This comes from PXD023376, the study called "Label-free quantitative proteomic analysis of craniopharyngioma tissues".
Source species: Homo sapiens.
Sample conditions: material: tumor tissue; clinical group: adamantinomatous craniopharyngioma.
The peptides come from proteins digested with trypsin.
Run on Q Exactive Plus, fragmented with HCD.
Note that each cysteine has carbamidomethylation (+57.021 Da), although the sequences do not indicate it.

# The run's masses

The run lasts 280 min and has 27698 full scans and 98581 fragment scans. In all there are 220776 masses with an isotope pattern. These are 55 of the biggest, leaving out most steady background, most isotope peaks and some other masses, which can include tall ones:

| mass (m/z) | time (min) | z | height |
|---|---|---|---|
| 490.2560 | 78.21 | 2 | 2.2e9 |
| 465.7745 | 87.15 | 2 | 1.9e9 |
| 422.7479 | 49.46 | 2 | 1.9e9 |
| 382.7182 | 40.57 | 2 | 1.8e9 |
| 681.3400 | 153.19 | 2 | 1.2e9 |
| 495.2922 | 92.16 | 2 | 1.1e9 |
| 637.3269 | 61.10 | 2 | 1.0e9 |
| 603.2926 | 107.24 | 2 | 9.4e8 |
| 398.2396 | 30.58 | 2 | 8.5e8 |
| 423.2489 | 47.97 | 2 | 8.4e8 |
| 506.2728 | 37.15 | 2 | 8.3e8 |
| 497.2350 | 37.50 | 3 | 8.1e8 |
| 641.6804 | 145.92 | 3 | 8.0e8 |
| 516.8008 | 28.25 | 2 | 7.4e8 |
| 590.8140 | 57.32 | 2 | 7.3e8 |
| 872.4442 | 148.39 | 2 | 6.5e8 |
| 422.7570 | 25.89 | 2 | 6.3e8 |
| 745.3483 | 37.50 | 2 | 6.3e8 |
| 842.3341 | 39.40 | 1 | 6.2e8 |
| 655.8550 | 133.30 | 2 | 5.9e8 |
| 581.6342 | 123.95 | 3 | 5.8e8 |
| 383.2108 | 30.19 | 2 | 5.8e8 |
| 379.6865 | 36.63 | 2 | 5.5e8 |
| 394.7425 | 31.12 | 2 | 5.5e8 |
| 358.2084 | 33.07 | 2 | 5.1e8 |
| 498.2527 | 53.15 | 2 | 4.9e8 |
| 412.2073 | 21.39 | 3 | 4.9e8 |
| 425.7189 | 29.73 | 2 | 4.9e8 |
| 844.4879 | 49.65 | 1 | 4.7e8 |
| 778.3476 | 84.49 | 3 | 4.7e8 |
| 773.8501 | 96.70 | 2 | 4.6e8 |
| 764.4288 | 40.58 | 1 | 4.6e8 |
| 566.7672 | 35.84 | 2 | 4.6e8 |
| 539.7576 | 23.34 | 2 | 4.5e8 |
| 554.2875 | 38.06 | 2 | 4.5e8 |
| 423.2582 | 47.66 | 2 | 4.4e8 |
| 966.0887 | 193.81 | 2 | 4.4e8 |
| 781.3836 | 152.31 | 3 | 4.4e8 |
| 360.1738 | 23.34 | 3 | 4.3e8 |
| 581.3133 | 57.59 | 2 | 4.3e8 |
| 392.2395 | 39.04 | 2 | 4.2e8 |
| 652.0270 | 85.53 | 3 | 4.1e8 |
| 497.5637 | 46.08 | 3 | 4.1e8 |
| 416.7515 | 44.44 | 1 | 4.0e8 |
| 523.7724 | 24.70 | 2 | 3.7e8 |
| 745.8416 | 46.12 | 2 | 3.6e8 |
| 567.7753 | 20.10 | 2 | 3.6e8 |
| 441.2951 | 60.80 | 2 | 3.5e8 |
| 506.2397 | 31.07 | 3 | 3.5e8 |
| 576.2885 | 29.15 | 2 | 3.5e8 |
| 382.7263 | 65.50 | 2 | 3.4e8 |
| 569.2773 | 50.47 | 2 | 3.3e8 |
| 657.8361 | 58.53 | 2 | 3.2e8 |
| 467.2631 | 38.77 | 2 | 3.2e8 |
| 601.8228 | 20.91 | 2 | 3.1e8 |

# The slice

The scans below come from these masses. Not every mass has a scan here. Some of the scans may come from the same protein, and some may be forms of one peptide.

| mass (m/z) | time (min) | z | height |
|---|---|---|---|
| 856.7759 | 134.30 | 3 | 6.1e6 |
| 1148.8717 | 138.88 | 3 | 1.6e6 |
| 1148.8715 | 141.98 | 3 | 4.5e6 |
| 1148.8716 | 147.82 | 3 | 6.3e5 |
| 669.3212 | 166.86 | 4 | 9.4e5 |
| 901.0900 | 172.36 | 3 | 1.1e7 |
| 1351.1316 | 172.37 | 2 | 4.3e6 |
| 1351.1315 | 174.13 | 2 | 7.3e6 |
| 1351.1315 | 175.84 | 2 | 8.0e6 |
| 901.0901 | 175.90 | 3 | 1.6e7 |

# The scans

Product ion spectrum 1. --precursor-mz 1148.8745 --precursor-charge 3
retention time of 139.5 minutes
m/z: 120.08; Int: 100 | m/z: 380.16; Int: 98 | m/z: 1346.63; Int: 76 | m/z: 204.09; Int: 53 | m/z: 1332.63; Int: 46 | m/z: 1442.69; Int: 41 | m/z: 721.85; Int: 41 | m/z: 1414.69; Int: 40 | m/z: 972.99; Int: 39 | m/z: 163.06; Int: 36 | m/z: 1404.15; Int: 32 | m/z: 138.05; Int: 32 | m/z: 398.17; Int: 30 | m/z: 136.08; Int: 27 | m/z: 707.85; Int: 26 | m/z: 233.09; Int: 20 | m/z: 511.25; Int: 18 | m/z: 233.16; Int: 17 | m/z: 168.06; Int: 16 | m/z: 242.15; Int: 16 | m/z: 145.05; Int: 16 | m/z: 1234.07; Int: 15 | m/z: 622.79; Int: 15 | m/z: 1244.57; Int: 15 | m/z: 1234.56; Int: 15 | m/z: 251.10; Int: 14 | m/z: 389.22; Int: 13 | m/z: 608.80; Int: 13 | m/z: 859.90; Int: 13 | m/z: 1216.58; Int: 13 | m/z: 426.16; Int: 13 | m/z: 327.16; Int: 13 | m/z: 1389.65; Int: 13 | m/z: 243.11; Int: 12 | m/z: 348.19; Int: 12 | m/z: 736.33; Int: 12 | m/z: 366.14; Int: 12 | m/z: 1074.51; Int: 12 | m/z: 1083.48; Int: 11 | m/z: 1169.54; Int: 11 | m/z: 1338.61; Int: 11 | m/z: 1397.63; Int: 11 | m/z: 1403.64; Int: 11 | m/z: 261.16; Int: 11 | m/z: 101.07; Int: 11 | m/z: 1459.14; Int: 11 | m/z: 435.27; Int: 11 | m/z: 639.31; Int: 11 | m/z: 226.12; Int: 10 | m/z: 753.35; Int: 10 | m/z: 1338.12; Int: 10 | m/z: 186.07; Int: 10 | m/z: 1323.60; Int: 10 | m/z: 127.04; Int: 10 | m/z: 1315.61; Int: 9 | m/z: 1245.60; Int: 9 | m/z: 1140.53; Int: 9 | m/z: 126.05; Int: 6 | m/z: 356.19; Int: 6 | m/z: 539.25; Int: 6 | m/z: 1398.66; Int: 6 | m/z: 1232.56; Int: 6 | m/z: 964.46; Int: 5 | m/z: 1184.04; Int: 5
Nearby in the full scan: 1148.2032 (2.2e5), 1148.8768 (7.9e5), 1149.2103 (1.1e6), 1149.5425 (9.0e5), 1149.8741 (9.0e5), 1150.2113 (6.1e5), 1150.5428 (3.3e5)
Candidate peptides: none found

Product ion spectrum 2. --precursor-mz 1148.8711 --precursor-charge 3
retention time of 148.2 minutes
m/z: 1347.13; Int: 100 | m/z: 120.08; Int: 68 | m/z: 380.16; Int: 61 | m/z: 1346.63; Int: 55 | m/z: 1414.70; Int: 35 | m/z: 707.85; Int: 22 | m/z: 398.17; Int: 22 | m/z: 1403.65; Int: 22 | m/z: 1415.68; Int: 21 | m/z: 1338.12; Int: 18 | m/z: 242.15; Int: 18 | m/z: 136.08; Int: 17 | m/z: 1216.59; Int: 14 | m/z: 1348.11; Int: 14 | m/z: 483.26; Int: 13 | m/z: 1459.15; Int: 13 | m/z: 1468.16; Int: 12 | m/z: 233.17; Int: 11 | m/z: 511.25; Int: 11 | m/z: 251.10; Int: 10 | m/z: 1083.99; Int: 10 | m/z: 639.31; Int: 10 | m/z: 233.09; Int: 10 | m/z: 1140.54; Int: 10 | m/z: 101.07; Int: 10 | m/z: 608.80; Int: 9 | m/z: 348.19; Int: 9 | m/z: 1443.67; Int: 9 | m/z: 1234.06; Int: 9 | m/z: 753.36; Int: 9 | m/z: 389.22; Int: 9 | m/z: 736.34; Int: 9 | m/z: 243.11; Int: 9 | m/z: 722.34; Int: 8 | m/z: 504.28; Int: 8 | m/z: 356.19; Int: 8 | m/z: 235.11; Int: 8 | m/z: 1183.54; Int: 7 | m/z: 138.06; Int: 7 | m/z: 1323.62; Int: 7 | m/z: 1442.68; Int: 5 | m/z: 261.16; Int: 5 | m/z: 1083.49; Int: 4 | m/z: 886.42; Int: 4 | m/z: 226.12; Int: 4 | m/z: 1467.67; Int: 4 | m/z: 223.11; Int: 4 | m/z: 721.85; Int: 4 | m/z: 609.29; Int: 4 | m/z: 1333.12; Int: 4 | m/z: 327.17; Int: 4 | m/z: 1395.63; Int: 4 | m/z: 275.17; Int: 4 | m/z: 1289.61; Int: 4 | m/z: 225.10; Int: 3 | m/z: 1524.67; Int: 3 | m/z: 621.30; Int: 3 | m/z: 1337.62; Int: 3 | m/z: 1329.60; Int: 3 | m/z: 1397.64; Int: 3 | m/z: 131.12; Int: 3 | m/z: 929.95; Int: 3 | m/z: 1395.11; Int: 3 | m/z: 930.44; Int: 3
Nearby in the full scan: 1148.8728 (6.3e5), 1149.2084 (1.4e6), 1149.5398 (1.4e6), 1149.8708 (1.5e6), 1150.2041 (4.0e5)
Candidate peptides: {"YSFLQNPQTSLCFSES[Formyl]IPTPSNREETQQK": "75%", "YSFLQNPQTSLCFS[Formyl]ESIPTPSNREETQQK": "10%", "none of these": "15%"}
From: Somatotropin (GH1, P01241)
Peak labels (first sequence): 275.17 is y2; 504.28 is y4; 1216.59 is y10; 608.80 is y10^2; 1414.70 is y12; 707.85 is y12^2; 886.42 is y15^2; 929.95 is y16^2; 1083.49 is y18^2; 1183.54 is y20^2; 1234.06 is y21^2; 1346.63 is y23^2; 1403.65 is y24^2; 1467.67 is y25^2; 251.10 is b2; 398.17 is b3; 511.25 is b4; 639.31 is b5; 753.36 is b6; 1397.64 is y12-NH3; 1337.62 is y23-H2O^2; 1338.12 is y23-NH3^2; 1459.15 is y25-NH3^2; 233.09 is b2-H2O; 380.16 is b3-H2O; 621.30 is b5-H2O; 736.34 is b6-NH3; 1333.12 is b23-H2O^2; 223.11 is a2; 483.26 is a4; 226.12 is int(PQ); 233.17 is int(FL-CO); 235.11 is int(SF); 242.15 is int(LQ); 243.11 is int(QN); 261.16 is int(FL); 327.17 is int(PQT); 348.19 is int(SFL); 356.19 is int(LQN); 389.22 is int(FLQ); 101.07 is Imm-Q; 120.08 is Imm-F; 136.08 is Imm-Y; 1083.99 is y18^2 M+1; 1347.13 is y23^2 M+1

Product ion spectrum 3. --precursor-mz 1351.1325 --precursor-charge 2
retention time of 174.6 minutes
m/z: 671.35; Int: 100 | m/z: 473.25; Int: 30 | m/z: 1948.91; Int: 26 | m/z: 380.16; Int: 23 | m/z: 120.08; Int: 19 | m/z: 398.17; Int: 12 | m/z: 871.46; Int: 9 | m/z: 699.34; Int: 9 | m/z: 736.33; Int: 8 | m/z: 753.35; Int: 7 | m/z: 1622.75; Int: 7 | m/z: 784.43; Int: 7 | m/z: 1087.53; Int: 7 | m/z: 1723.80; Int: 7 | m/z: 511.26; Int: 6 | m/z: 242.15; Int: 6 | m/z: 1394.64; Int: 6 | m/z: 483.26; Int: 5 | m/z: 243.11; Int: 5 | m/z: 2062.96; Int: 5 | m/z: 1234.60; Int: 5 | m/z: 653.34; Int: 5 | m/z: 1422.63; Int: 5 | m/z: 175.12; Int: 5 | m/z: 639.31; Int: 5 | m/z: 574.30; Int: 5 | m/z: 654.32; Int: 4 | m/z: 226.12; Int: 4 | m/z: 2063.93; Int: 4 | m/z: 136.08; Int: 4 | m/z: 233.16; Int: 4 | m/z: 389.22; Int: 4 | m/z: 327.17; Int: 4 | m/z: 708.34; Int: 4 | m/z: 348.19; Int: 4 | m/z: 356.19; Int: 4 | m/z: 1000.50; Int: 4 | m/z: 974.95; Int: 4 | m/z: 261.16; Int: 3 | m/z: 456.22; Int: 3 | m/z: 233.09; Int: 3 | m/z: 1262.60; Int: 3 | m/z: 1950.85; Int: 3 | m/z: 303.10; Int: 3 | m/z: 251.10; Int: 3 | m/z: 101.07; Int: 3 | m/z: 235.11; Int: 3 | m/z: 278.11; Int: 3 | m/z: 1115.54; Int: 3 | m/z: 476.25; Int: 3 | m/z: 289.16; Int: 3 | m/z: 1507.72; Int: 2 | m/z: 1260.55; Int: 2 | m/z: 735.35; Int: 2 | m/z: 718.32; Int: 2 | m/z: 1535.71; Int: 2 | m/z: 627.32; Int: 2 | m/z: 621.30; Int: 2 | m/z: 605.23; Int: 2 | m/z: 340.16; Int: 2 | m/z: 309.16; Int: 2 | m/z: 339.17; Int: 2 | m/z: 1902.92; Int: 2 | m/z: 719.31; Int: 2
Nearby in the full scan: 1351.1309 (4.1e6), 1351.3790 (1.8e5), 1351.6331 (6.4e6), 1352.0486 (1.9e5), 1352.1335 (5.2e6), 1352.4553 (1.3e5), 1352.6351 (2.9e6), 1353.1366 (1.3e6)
Candidate peptides: {"YSFLQNPQTS[Formyl]LCFSESIPTPSNR": "65%", "YSFLQNPQTSLCFS[Formyl]ESIPTPSNR": "25%", "none of these": "10%"}
From: Somatotropin (GH1, P01241) (or a close relative)
Peak labels (first sequence): 175.12 is y1; 289.16 is y2; 473.25 is y4; 574.30 is y5; 671.35 is y6; 784.43 is y7; 871.46 is y8; 1000.50 is y9; 1087.53 is y10; 1234.60 is y11; 1394.64 is y12; 1507.72 is y13; 1622.75 is y14; 1723.80 is y15; 1948.91 is y17; 974.95 is y17^2; 2062.96 is y18; 251.10 is b2; 398.17 is b3; 511.26 is b4; 639.31 is b5; 753.35 is b6; 456.22 is y4-NH3; 653.34 is y6-H2O; 654.32 is y6-NH3; 233.09 is b2-H2O; 380.16 is b3-H2O; 621.30 is b5-H2O; 735.35 is b6-H2O; 736.33 is b6-NH3; 483.26 is a4; 226.12 is int(PQ); 233.16 is int(FL-CO); 235.11 is int(SF); 242.15 is int(LQ); 243.11 is int(QN); 261.16 is int(FL); 309.16 is int(PQT-H2O); 327.17 is int(PQT); 340.16 is int(QNP); 348.19 is int(SFL); 356.19 is int(LQN); 389.22 is int(FLQ); 476.25 is int(SFLQ); 101.07 is Imm-Q; 120.08 is Imm-F; 136.08 is Imm-Y

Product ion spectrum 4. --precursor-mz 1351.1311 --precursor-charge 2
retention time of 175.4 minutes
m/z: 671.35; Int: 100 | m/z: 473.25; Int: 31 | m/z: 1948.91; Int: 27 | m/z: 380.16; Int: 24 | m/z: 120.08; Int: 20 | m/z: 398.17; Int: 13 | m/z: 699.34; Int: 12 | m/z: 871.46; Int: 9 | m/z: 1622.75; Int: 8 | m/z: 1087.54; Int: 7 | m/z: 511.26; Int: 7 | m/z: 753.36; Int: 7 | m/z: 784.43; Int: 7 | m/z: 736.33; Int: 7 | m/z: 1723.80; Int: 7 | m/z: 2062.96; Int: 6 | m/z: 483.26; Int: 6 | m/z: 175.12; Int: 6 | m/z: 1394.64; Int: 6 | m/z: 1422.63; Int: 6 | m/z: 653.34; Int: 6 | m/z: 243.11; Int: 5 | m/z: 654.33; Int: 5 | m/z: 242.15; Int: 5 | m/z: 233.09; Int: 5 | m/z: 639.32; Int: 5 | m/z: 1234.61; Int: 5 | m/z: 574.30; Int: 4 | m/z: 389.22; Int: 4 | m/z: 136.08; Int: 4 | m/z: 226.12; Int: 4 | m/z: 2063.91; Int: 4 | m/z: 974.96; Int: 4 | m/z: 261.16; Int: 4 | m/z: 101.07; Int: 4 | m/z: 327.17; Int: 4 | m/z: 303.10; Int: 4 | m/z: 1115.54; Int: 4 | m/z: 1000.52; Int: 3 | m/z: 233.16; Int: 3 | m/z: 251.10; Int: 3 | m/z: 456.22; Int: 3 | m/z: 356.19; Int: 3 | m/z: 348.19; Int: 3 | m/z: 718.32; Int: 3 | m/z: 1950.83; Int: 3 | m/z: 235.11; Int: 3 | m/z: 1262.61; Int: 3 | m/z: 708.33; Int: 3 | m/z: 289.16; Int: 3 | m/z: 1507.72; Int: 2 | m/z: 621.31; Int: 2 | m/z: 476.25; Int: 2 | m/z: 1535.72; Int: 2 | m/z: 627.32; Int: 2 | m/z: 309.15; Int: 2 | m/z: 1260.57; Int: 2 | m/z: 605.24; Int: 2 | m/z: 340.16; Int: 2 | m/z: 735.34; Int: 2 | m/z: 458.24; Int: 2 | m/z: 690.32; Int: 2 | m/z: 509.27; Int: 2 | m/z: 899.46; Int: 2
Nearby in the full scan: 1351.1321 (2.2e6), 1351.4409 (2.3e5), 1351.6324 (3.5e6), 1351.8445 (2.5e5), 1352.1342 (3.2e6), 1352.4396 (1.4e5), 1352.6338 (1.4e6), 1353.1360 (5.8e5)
Candidate peptides: {"YSFLQNPQTS[Formyl]LCFSESIPTPSNR": "70%", "YSFLQNPQTSLCFS[Formyl]ESIPTPSNR": "20%", "none of these": "10%"}
From: Somatotropin (GH1, P01241) (or a close relative)
Peak labels (first sequence): 175.12 is y1; 289.16 is y2; 473.25 is y4; 574.30 is y5; 671.35 is y6; 784.43 is y7; 871.46 is y8; 1087.54 is y10; 1234.61 is y11; 1394.64 is y12; 1507.72 is y13; 1622.75 is y14; 1723.80 is y15; 1948.91 is y17; 974.96 is y17^2; 2062.96 is y18; 251.10 is b2; 398.17 is b3; 511.26 is b4; 639.32 is b5; 753.36 is b6; 456.22 is y4-NH3; 653.34 is y6-H2O; 654.33 is y6-NH3; 233.09 is b2-H2O; 380.16 is b3-H2O; 621.31 is b5-H2O; 735.34 is b6-H2O; 736.33 is b6-NH3; 483.26 is a4; 226.12 is int(PQ); 233.16 is int(FL-CO); 235.11 is int(SF); 242.15 is int(LQ); 243.11 is int(QN); 261.16 is int(FL); 309.15 is int(PQT-H2O); 327.17 is int(PQT); 340.16 is int(QNP); 348.19 is int(SFL); 356.19 is int(LQN); 389.22 is int(FLQ); 476.25 is int(SFLQ); 101.07 is Imm-Q; 120.08 is Imm-F; 136.08 is Imm-Y

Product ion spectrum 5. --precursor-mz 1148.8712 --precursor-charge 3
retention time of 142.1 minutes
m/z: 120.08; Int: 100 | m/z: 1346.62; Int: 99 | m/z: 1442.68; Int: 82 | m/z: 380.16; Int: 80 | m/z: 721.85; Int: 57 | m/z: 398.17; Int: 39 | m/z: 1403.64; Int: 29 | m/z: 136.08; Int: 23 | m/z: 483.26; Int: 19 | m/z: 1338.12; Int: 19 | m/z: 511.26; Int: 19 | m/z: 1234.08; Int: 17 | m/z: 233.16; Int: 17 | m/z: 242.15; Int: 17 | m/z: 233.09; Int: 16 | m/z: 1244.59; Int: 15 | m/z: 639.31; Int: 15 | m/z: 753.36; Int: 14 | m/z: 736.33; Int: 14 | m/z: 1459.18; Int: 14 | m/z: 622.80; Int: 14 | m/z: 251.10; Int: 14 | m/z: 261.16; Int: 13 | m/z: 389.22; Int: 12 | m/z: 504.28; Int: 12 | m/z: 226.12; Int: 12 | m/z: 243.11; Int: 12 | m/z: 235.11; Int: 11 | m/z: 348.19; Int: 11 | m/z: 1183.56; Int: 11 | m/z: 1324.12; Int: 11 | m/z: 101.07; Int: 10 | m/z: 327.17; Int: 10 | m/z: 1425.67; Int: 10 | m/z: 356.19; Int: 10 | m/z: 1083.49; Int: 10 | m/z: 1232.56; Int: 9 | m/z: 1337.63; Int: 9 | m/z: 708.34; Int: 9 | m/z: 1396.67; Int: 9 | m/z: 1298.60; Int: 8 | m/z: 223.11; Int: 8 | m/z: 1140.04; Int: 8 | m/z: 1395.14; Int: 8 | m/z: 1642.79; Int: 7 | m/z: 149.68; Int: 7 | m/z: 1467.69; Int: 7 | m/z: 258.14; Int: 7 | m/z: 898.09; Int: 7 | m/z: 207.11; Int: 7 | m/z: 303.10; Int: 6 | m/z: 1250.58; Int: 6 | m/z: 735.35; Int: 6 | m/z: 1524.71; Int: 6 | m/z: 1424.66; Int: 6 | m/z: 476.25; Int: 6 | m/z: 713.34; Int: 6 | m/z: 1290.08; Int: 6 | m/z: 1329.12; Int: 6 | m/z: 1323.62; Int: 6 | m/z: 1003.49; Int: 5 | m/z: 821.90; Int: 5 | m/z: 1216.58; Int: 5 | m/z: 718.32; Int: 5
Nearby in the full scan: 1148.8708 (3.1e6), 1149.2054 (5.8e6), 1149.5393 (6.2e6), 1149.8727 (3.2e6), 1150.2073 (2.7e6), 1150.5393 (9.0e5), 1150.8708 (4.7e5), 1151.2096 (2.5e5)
Candidate peptides: {"YSFLQNPQTSLCFSESIPTPS[Formyl]NREETQQK": "80%", "none of these": "20%"}
From: Somatotropin (GH1, P01241), if the peptide is right
Peak labels: 504.28 is y4; 1244.59 is y10; 622.80 is y10^2; 1442.68 is y12; 721.85 is y12^2; 1642.79 is y14; 821.90 is y14^2; 1003.49 is y17^2; 1083.49 is y18^2; 1140.04 is y19^2; 1183.56 is y20^2; 1234.08 is y21^2; 1346.62 is y23^2; 1403.64 is y24^2; 1467.69 is y25^2; 251.10 is b2; 398.17 is b3; 511.26 is b4; 639.31 is b5; 753.36 is b6; 258.14 is y2-NH3; 1424.66 is y12-H2O; 1425.67 is y12-NH3; 713.34 is y12-NH3^2; 1337.63 is y23-H2O^2; 1338.12 is y23-NH3^2; 1395.14 is y24-NH3^2; 1459.18 is y25-NH3^2; 233.09 is b2-H2O; 380.16 is b3-H2O; 735.35 is b6-H2O; 736.33 is b6-NH3; 223.11 is a2; 483.26 is a4; 207.11 is int(SF-CO); 226.12 is int(PQ); 233.16 is int(FL-CO); 235.11 is int(SF); 242.15 is int(LQ); 243.11 is int(QN); 261.16 is int(FL); 327.17 is int(PQT); 348.19 is int(SFL); 356.19 is int(LQN); 389.22 is int(FLQ); 476.25 is int(SFLQ); 101.07 is Imm-Q; 120.08 is Imm-F; 136.08 is Imm-Y

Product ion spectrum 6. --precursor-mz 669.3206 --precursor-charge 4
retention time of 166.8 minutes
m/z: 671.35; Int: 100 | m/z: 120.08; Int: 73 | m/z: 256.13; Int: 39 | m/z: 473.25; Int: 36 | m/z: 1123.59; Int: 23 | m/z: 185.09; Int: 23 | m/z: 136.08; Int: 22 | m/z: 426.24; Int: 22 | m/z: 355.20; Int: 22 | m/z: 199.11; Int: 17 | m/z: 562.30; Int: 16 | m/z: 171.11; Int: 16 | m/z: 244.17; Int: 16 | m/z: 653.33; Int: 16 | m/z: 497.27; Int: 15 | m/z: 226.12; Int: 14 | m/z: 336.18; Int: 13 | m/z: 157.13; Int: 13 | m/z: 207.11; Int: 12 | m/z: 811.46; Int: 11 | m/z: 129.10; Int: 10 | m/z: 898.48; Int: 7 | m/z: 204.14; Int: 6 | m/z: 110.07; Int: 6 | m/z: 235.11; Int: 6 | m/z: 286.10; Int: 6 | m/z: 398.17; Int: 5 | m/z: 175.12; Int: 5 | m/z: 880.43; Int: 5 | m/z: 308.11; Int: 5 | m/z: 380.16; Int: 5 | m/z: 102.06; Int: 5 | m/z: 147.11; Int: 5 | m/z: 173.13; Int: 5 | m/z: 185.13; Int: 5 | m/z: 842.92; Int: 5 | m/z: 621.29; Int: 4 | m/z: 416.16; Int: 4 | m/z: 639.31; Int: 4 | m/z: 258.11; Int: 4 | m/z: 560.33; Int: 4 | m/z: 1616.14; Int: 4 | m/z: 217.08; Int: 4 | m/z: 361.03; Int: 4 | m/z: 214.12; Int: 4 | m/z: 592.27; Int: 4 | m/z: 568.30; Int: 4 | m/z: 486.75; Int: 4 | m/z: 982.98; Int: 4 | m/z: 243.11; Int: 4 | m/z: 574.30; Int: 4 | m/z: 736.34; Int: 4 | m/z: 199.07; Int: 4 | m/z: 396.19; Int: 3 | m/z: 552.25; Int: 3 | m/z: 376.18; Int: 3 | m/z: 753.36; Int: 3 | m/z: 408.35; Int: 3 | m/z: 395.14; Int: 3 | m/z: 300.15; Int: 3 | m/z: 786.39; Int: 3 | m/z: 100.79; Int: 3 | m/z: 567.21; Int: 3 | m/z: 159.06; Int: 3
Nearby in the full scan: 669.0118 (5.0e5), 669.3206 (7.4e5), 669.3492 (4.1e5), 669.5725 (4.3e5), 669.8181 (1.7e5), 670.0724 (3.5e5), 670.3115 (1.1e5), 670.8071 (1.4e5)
Candidate peptides: {"YSFLQNPQTSLCFSESIPTPSNR as its M+1 isotope": "90%"}
From: Somatotropin (GH1, P01241) (or a close relative)
Peak labels: 175.12 is y1; 473.25 is y4; 574.30 is y5; 671.35 is y6; 336.18 is y6^2; 398.17 is b3; 639.31 is b5; 753.36 is b6; 653.33 is y6-H2O; 380.16 is b3-H2O; 621.29 is b5-H2O; 736.34 is b6-NH3; 171.11 is int(PT-CO); 185.09 is int(PS); 199.07 is int(SE-H2O); 199.11 is int(PT); 207.11 is int(SF-CO); 217.08 is int(SE); 226.12 is int(PQ); 235.11 is int(SF); 243.11 is int(QN); 308.11 is int(CF); 395.14 is int(CFS); 102.06 is Imm-E; 120.08 is Imm-F; 136.08 is Imm-Y

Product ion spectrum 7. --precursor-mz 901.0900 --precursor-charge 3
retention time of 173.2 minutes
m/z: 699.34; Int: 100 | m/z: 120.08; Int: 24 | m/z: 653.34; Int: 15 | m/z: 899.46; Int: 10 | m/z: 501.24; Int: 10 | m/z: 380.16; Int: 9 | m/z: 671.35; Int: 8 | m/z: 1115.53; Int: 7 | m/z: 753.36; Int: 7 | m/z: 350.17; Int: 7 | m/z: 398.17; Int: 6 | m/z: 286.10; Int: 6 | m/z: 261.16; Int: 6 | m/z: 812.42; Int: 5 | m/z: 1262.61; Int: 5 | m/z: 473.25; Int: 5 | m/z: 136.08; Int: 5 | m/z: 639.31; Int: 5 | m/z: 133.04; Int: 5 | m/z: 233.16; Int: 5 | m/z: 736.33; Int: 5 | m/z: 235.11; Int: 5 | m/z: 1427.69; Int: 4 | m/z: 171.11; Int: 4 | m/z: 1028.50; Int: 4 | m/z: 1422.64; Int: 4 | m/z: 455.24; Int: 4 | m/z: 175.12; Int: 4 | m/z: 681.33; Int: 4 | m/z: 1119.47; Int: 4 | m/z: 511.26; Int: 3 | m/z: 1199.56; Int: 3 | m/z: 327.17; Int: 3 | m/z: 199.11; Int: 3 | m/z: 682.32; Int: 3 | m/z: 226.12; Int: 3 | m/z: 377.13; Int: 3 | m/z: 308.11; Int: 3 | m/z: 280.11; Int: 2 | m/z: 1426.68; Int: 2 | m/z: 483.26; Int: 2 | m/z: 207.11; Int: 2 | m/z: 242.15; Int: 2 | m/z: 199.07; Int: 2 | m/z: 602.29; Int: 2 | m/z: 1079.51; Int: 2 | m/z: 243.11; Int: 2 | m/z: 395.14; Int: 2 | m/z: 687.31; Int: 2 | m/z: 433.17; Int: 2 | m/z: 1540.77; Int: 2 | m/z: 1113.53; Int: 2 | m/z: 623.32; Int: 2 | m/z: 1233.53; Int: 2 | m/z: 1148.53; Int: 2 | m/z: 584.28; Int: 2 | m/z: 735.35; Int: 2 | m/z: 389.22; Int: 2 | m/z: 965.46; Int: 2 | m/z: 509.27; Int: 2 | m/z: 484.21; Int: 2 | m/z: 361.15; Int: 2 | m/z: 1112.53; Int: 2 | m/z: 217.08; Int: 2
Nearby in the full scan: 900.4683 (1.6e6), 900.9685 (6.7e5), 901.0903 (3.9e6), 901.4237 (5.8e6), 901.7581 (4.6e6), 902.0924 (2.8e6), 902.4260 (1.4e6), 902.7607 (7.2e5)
Candidate peptides: {"YSFLQNPQTSLCFSESIPTPS[Formyl]NR": "55%", "YSFLQNPQTSLCFSESIPT[Formyl]PSNR": "30%", "none of these": "15%"}
From: Somatotropin (GH1, P01241) (or a close relative)
Peak labels (first sequence): 175.12 is y1; 501.24 is y4; 602.29 is y5; 699.34 is y6; 350.17 is y6^2; 812.42 is y7; 899.46 is y8; 1028.50 is y9; 1115.53 is y10; 1262.61 is y11; 1422.64 is y12; 398.17 is b3; 511.26 is b4; 639.31 is b5; 753.36 is b6; 1079.51 is b9; 484.21 is y4-NH3; 584.28 is y5-H2O; 681.33 is y6-H2O; 682.32 is y6-NH3; 380.16 is b3-H2O; 735.35 is b6-H2O; 736.33 is b6-NH3; 1148.53 is b10-H2O; 483.26 is a4; 171.11 is int(PT-CO); 199.07 is int(SE-H2O); 199.11 is int(PT); 207.11 is int(SF-CO); 217.08 is int(SE); 226.12 is int(PQ); 233.16 is int(FL-CO); 235.11 is int(SF); 242.15 is int(LQ); 243.11 is int(QN); 261.16 is int(FL); 280.11 is int(CF-CO); 308.11 is int(CF); 327.17 is int(PQT); 361.15 is int(SLC); 377.13 is int(CFS-H2O); 389.22 is int(FLQ); 395.14 is int(CFS); 120.08 is Imm-F; 133.04 is Imm-C(cam); 136.08 is Imm-Y

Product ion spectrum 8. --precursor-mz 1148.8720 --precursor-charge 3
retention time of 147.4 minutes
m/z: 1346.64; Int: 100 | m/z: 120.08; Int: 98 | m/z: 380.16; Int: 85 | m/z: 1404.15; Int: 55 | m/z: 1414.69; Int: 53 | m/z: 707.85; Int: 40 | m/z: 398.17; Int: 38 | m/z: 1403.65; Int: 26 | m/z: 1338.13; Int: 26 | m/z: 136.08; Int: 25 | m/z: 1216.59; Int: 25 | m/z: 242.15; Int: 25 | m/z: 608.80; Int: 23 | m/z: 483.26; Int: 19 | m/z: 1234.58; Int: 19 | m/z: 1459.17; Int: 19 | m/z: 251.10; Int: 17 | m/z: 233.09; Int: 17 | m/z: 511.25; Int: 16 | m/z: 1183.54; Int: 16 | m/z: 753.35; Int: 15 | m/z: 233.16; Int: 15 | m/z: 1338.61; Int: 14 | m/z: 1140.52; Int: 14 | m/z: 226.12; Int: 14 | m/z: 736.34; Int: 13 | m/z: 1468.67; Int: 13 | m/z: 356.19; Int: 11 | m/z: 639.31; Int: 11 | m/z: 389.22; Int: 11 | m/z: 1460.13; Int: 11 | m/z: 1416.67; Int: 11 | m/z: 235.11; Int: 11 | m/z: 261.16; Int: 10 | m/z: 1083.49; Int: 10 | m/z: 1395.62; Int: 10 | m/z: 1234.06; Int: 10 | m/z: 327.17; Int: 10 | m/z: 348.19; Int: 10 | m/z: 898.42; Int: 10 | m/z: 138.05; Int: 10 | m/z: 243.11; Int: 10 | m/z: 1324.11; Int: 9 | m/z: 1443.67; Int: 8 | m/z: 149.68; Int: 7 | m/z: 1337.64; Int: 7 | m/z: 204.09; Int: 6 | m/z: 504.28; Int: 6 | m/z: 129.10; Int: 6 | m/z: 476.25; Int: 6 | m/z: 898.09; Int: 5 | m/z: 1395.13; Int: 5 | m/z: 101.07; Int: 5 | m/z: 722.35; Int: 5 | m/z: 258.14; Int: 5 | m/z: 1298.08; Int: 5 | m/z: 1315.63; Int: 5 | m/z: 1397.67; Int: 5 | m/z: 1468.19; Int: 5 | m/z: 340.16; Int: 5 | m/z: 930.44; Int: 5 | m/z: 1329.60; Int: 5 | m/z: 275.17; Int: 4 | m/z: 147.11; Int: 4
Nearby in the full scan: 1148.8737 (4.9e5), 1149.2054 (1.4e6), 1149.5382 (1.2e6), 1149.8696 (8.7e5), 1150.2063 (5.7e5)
Candidate peptides: {"YSFLQNPQTSLCFS[Formyl]ESIPTPSNREETQQK": "40%", "YSFLQNPQTSLCFSES[Formyl]IPTPSNREETQQK": "40%", "none of these": "20%"}
From: Somatotropin (GH1, P01241)
Peak labels (first sequence): 147.11 is y1; 275.17 is y2; 504.28 is y4; 1216.59 is y10; 608.80 is y10^2; 1414.69 is y12; 707.85 is y12^2; 1083.49 is y18^2; 1183.54 is y20^2; 1234.06 is y21^2; 1298.08 is y22^2; 1346.64 is y23^2; 1403.65 is y24^2; 251.10 is b2; 398.17 is b3; 511.25 is b4; 639.31 is b5; 753.35 is b6; 129.10 is y1-H2O; 258.14 is y2-NH3; 1397.67 is y12-NH3; 1337.64 is y23-H2O^2; 1338.13 is y23-NH3^2; 1395.13 is y24-NH3^2; 1459.17 is y25-NH3^2; 233.09 is b2-H2O; 380.16 is b3-H2O; 736.34 is b6-NH3; 483.26 is a4; 226.12 is int(PQ); 233.16 is int(FL-CO); 235.11 is int(SF); 242.15 is int(LQ); 243.11 is int(QN); 261.16 is int(FL); 327.17 is int(PQT); 340.16 is int(QNP); 348.19 is int(SFL); 356.19 is int(LQN); 389.22 is int(FLQ); 476.25 is int(SFLQ); 101.07 is Imm-Q; 120.08 is Imm-F; 136.08 is Imm-Y; 1395.62 is y24-NH3^2 M+1; 1404.15 is y24^2 M+1

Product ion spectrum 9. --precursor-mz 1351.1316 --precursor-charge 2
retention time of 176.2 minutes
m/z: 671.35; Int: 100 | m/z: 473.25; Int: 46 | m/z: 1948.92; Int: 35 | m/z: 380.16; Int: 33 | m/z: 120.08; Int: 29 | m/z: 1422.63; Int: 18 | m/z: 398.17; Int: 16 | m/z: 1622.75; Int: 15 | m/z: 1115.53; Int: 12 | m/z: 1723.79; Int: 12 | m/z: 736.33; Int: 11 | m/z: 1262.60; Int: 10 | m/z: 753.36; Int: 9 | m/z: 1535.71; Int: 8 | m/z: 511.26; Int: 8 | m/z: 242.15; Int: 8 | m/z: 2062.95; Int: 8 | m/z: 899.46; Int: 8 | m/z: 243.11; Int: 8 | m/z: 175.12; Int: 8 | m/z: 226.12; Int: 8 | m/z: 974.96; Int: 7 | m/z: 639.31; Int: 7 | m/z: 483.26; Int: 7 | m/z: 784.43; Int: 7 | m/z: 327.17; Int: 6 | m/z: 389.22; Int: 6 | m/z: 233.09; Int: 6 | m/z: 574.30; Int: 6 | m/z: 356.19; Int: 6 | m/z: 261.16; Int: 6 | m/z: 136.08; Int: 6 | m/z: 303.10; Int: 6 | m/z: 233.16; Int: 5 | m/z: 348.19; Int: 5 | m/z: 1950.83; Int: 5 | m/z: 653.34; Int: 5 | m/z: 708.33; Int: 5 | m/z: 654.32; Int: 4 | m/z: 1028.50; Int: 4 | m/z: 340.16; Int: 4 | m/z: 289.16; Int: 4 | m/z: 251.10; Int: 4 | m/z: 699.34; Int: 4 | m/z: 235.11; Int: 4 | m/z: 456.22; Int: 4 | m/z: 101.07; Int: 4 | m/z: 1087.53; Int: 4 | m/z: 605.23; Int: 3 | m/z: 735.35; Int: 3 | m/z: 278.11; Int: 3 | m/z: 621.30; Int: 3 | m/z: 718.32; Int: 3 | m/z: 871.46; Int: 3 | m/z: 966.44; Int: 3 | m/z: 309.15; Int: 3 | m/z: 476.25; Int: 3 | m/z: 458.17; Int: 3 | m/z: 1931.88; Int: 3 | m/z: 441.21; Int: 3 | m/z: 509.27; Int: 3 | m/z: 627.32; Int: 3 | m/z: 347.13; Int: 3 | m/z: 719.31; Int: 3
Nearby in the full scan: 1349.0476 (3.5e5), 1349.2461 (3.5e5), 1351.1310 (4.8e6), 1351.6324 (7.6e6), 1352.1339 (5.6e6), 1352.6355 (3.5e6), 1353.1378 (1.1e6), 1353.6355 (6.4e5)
Candidate peptides: {"YSFLQNPQTSLCFSES[Formyl]IPTPSNR": "90%"}
From: Somatotropin (GH1, P01241) (or a close relative)
Peak labels: 175.12 is y1; 289.16 is y2; 473.25 is y4; 574.30 is y5; 671.35 is y6; 784.43 is y7; 899.46 is y8; 1028.50 is y9; 1115.53 is y10; 1262.60 is y11; 1422.63 is y12; 1535.71 is y13; 1622.75 is y14; 1723.79 is y15; 1948.92 is y17; 974.96 is y17^2; 2062.95 is y18; 251.10 is b2; 398.17 is b3; 511.26 is b4; 639.31 is b5; 753.36 is b6; 456.22 is y4-NH3; 653.34 is y6-H2O; 654.32 is y6-NH3; 1931.88 is y17-NH3; 966.44 is y17-NH3^2; 233.09 is b2-H2O; 380.16 is b3-H2O; 621.30 is b5-H2O; 735.35 is b6-H2O; 736.33 is b6-NH3; 483.26 is a4; 226.12 is int(PQ); 233.16 is int(FL-CO); 235.11 is int(SF); 242.15 is int(LQ); 243.11 is int(QN); 261.16 is int(FL); 309.15 is int(PQT-H2O); 327.17 is int(PQT); 340.16 is int(QNP); 348.19 is int(SFL); 356.19 is int(LQN); 389.22 is int(FLQ); 441.21 is int(NPQT); 476.25 is int(SFLQ); 101.07 is Imm-Q; 120.08 is Imm-F; 136.08 is Imm-Y

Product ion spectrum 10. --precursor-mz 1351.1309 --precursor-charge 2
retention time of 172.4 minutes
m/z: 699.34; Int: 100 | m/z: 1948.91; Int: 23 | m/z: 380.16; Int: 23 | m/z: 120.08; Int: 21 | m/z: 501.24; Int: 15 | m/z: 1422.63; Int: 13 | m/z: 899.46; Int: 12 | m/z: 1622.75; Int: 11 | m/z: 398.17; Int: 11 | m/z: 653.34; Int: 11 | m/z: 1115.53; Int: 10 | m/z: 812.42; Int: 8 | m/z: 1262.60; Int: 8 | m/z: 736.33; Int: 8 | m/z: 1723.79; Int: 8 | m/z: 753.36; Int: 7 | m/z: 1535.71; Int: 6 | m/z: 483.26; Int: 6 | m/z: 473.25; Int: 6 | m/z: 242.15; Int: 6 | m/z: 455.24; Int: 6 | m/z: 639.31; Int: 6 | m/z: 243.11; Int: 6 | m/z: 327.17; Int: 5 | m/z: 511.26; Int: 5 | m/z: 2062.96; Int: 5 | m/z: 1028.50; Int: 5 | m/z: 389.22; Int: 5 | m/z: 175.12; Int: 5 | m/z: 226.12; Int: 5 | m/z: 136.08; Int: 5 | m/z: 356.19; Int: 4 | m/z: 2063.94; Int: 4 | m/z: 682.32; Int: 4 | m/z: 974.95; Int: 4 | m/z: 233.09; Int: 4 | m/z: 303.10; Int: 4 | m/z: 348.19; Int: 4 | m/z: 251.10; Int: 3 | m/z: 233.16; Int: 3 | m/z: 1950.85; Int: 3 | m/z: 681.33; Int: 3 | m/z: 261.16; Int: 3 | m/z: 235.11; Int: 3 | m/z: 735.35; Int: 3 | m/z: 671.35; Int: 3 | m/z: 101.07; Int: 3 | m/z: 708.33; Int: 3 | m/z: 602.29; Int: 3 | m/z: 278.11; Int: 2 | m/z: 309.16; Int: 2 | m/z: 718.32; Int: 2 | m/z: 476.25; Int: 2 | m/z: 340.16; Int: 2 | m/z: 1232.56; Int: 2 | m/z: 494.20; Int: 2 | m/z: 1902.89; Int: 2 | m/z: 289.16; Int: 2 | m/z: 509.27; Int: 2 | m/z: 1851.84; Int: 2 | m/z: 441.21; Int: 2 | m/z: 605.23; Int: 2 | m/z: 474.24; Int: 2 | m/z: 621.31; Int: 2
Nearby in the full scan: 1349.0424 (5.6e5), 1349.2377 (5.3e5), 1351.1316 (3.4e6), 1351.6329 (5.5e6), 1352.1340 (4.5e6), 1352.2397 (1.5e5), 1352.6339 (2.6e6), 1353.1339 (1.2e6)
Same precursor as scan 9, but 4 min earlier. A modification may sit on another residue here, which would move the fragments between the two sites. Recurring here: scan 9's y11, y12, y13, y14, y15, y17, y17^2 and y18.
Candidate peptides: {"YSFLQNPQTSLCFSESIPTPS[Formyl]NR": "50%", "YSFLQNPQTSLCFSESIPT[Formyl]PSNR": "40%"}
From: Somatotropin (GH1, P01241) (or a close relative)
Peak labels (first sequence): 175.12 is y1; 289.16 is y2; 501.24 is y4; 602.29 is y5; 699.34 is y6; 812.42 is y7; 899.46 is y8; 1028.50 is y9; 1115.53 is y10; 1262.60 is y11; 1422.63 is y12; 1535.71 is y13; 1622.75 is y14; 1723.79 is y15; 1851.84 is y16; 1948.91 is y17; 974.95 is y17^2; 2062.96 is y18; 251.10 is b2; 398.17 is b3; 511.26 is b4; 639.31 is b5; 753.36 is b6; 681.33 is y6-H2O; 682.32 is y6-NH3; 233.09 is b2-H2O; 380.16 is b3-H2O; 621.31 is b5-H2O; 735.35 is b6-H2O; 736.33 is b6-NH3; 483.26 is a4; 226.12 is int(PQ); 233.16 is int(FL-CO); 235.11 is int(SF); 242.15 is int(LQ); 243.11 is int(QN); 261.16 is int(FL); 309.16 is int(PQT-H2O); 327.17 is int(PQT); 340.16 is int(QNP); 348.19 is int(SFL); 356.19 is int(LQN); 389.22 is int(FLQ); 441.21 is int(NPQT); 476.25 is int(SFLQ); 101.07 is Imm-Q; 120.08 is Imm-F; 136.08 is Imm-Y

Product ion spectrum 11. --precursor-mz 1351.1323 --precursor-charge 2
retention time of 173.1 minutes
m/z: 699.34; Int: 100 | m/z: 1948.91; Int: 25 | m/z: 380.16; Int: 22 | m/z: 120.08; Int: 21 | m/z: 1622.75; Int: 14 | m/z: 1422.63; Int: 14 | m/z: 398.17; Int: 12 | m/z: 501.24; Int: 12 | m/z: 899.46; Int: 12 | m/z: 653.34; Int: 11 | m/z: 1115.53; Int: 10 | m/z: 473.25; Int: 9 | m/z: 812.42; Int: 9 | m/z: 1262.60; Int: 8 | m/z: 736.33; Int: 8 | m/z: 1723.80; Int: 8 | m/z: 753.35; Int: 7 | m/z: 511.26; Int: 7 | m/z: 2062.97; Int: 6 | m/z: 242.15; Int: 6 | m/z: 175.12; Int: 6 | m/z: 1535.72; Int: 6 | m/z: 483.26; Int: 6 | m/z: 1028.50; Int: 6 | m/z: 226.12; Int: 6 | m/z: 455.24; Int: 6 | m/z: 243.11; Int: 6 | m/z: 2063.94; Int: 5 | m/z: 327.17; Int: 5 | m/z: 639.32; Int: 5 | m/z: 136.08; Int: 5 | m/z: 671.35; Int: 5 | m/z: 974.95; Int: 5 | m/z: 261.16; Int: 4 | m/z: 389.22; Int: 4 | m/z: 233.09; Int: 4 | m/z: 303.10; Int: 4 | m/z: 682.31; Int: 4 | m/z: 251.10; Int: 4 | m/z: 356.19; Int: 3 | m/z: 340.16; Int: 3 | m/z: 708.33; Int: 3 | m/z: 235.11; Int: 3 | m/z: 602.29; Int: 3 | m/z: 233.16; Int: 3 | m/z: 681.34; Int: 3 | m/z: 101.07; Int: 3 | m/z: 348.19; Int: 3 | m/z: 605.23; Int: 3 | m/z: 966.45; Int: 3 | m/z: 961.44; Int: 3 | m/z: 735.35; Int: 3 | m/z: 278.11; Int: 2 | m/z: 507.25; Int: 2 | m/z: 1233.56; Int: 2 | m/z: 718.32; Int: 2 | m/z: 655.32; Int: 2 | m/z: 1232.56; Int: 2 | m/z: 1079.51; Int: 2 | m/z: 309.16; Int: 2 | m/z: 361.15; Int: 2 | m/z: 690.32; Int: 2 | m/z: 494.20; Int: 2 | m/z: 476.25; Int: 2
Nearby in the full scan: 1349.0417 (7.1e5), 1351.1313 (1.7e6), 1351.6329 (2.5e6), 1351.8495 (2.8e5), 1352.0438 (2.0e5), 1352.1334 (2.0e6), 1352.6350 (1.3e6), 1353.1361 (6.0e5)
Candidate peptides: {"YSFLQNPQTSLCFSESIPTPS[Formyl]NR": "50%", "YSFLQNPQTSLCFSESIPT[Formyl]PSNR": "40%", "none of these": "10%"}
From: Somatotropin (GH1, P01241) (or a close relative)
Peak labels (first sequence): 175.12 is y1; 501.24 is y4; 602.29 is y5; 699.34 is y6; 812.42 is y7; 899.46 is y8; 1028.50 is y9; 1115.53 is y10; 1262.60 is y11; 1422.63 is y12; 1535.72 is y13; 1622.75 is y14; 1723.80 is y15; 1948.91 is y17; 974.95 is y17^2; 2062.97 is y18; 251.10 is b2; 398.17 is b3; 511.26 is b4; 639.32 is b5; 753.35 is b6; 1079.51 is b9; 681.34 is y6-H2O; 682.31 is y6-NH3; 966.45 is y17-NH3^2; 233.09 is b2-H2O; 380.16 is b3-H2O; 735.35 is b6-H2O; 736.33 is b6-NH3; 961.44 is b8-NH3; 483.26 is a4; 226.12 is int(PQ); 233.16 is int(FL-CO); 235.11 is int(SF); 242.15 is int(LQ); 243.11 is int(QN); 261.16 is int(FL); 309.16 is int(PQT-H2O); 327.17 is int(PQT); 340.16 is int(QNP); 348.19 is int(SFL); 356.19 is int(LQN); 389.22 is int(FLQ); 476.25 is int(SFLQ); 101.07 is Imm-Q; 120.08 is Imm-F; 136.08 is Imm-Y

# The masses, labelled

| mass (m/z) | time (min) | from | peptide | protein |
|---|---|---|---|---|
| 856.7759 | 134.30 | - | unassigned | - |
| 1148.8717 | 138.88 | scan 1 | unassigned | - |
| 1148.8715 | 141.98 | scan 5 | YSFLQNPQTSLCFSESIPTPS[Formyl]NREETQQK (uncertain) | GH1, if the peptide is right |
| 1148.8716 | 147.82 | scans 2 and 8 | YSFLQNPQTSLCFSES[Formyl]IPTPSNREETQQK (site uncertain) | GH1 |
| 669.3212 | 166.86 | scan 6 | YSFLQNPQTSLCFSESIPTPSNR as its M+1 isotope | GH1 (or a close relative) |
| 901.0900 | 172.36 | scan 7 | YSFLQNPQTSLCFSESIPTPS[Formyl]NR (site uncertain) | GH1 (or a close relative) |
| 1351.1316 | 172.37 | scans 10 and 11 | YSFLQNPQTSLCFSESIPTPS[Formyl]NR (site uncertain) | GH1 (or a close relative) |
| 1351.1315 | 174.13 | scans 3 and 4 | YSFLQNPQTS[Formyl]LCFSESIPTPSNR (site uncertain) | GH1 (or a close relative) |
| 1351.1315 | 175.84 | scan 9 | YSFLQNPQTSLCFSES[Formyl]IPTPSNR | GH1 (or a close relative) |
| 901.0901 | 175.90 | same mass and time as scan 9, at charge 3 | YSFLQNPQTSLCFSES[Formyl]IPTPSNR | GH1 (or a close relative) |

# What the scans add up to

- Scans 2, 3, 4, 6, 7, 8, 9, 10 and 11: 2 peptides of Somatotropin (GH1, P01241). These scans cover residues 68-96 of its 217 residues. 1 of the peptides could also come from a close relative. Scan 5 may belong here too.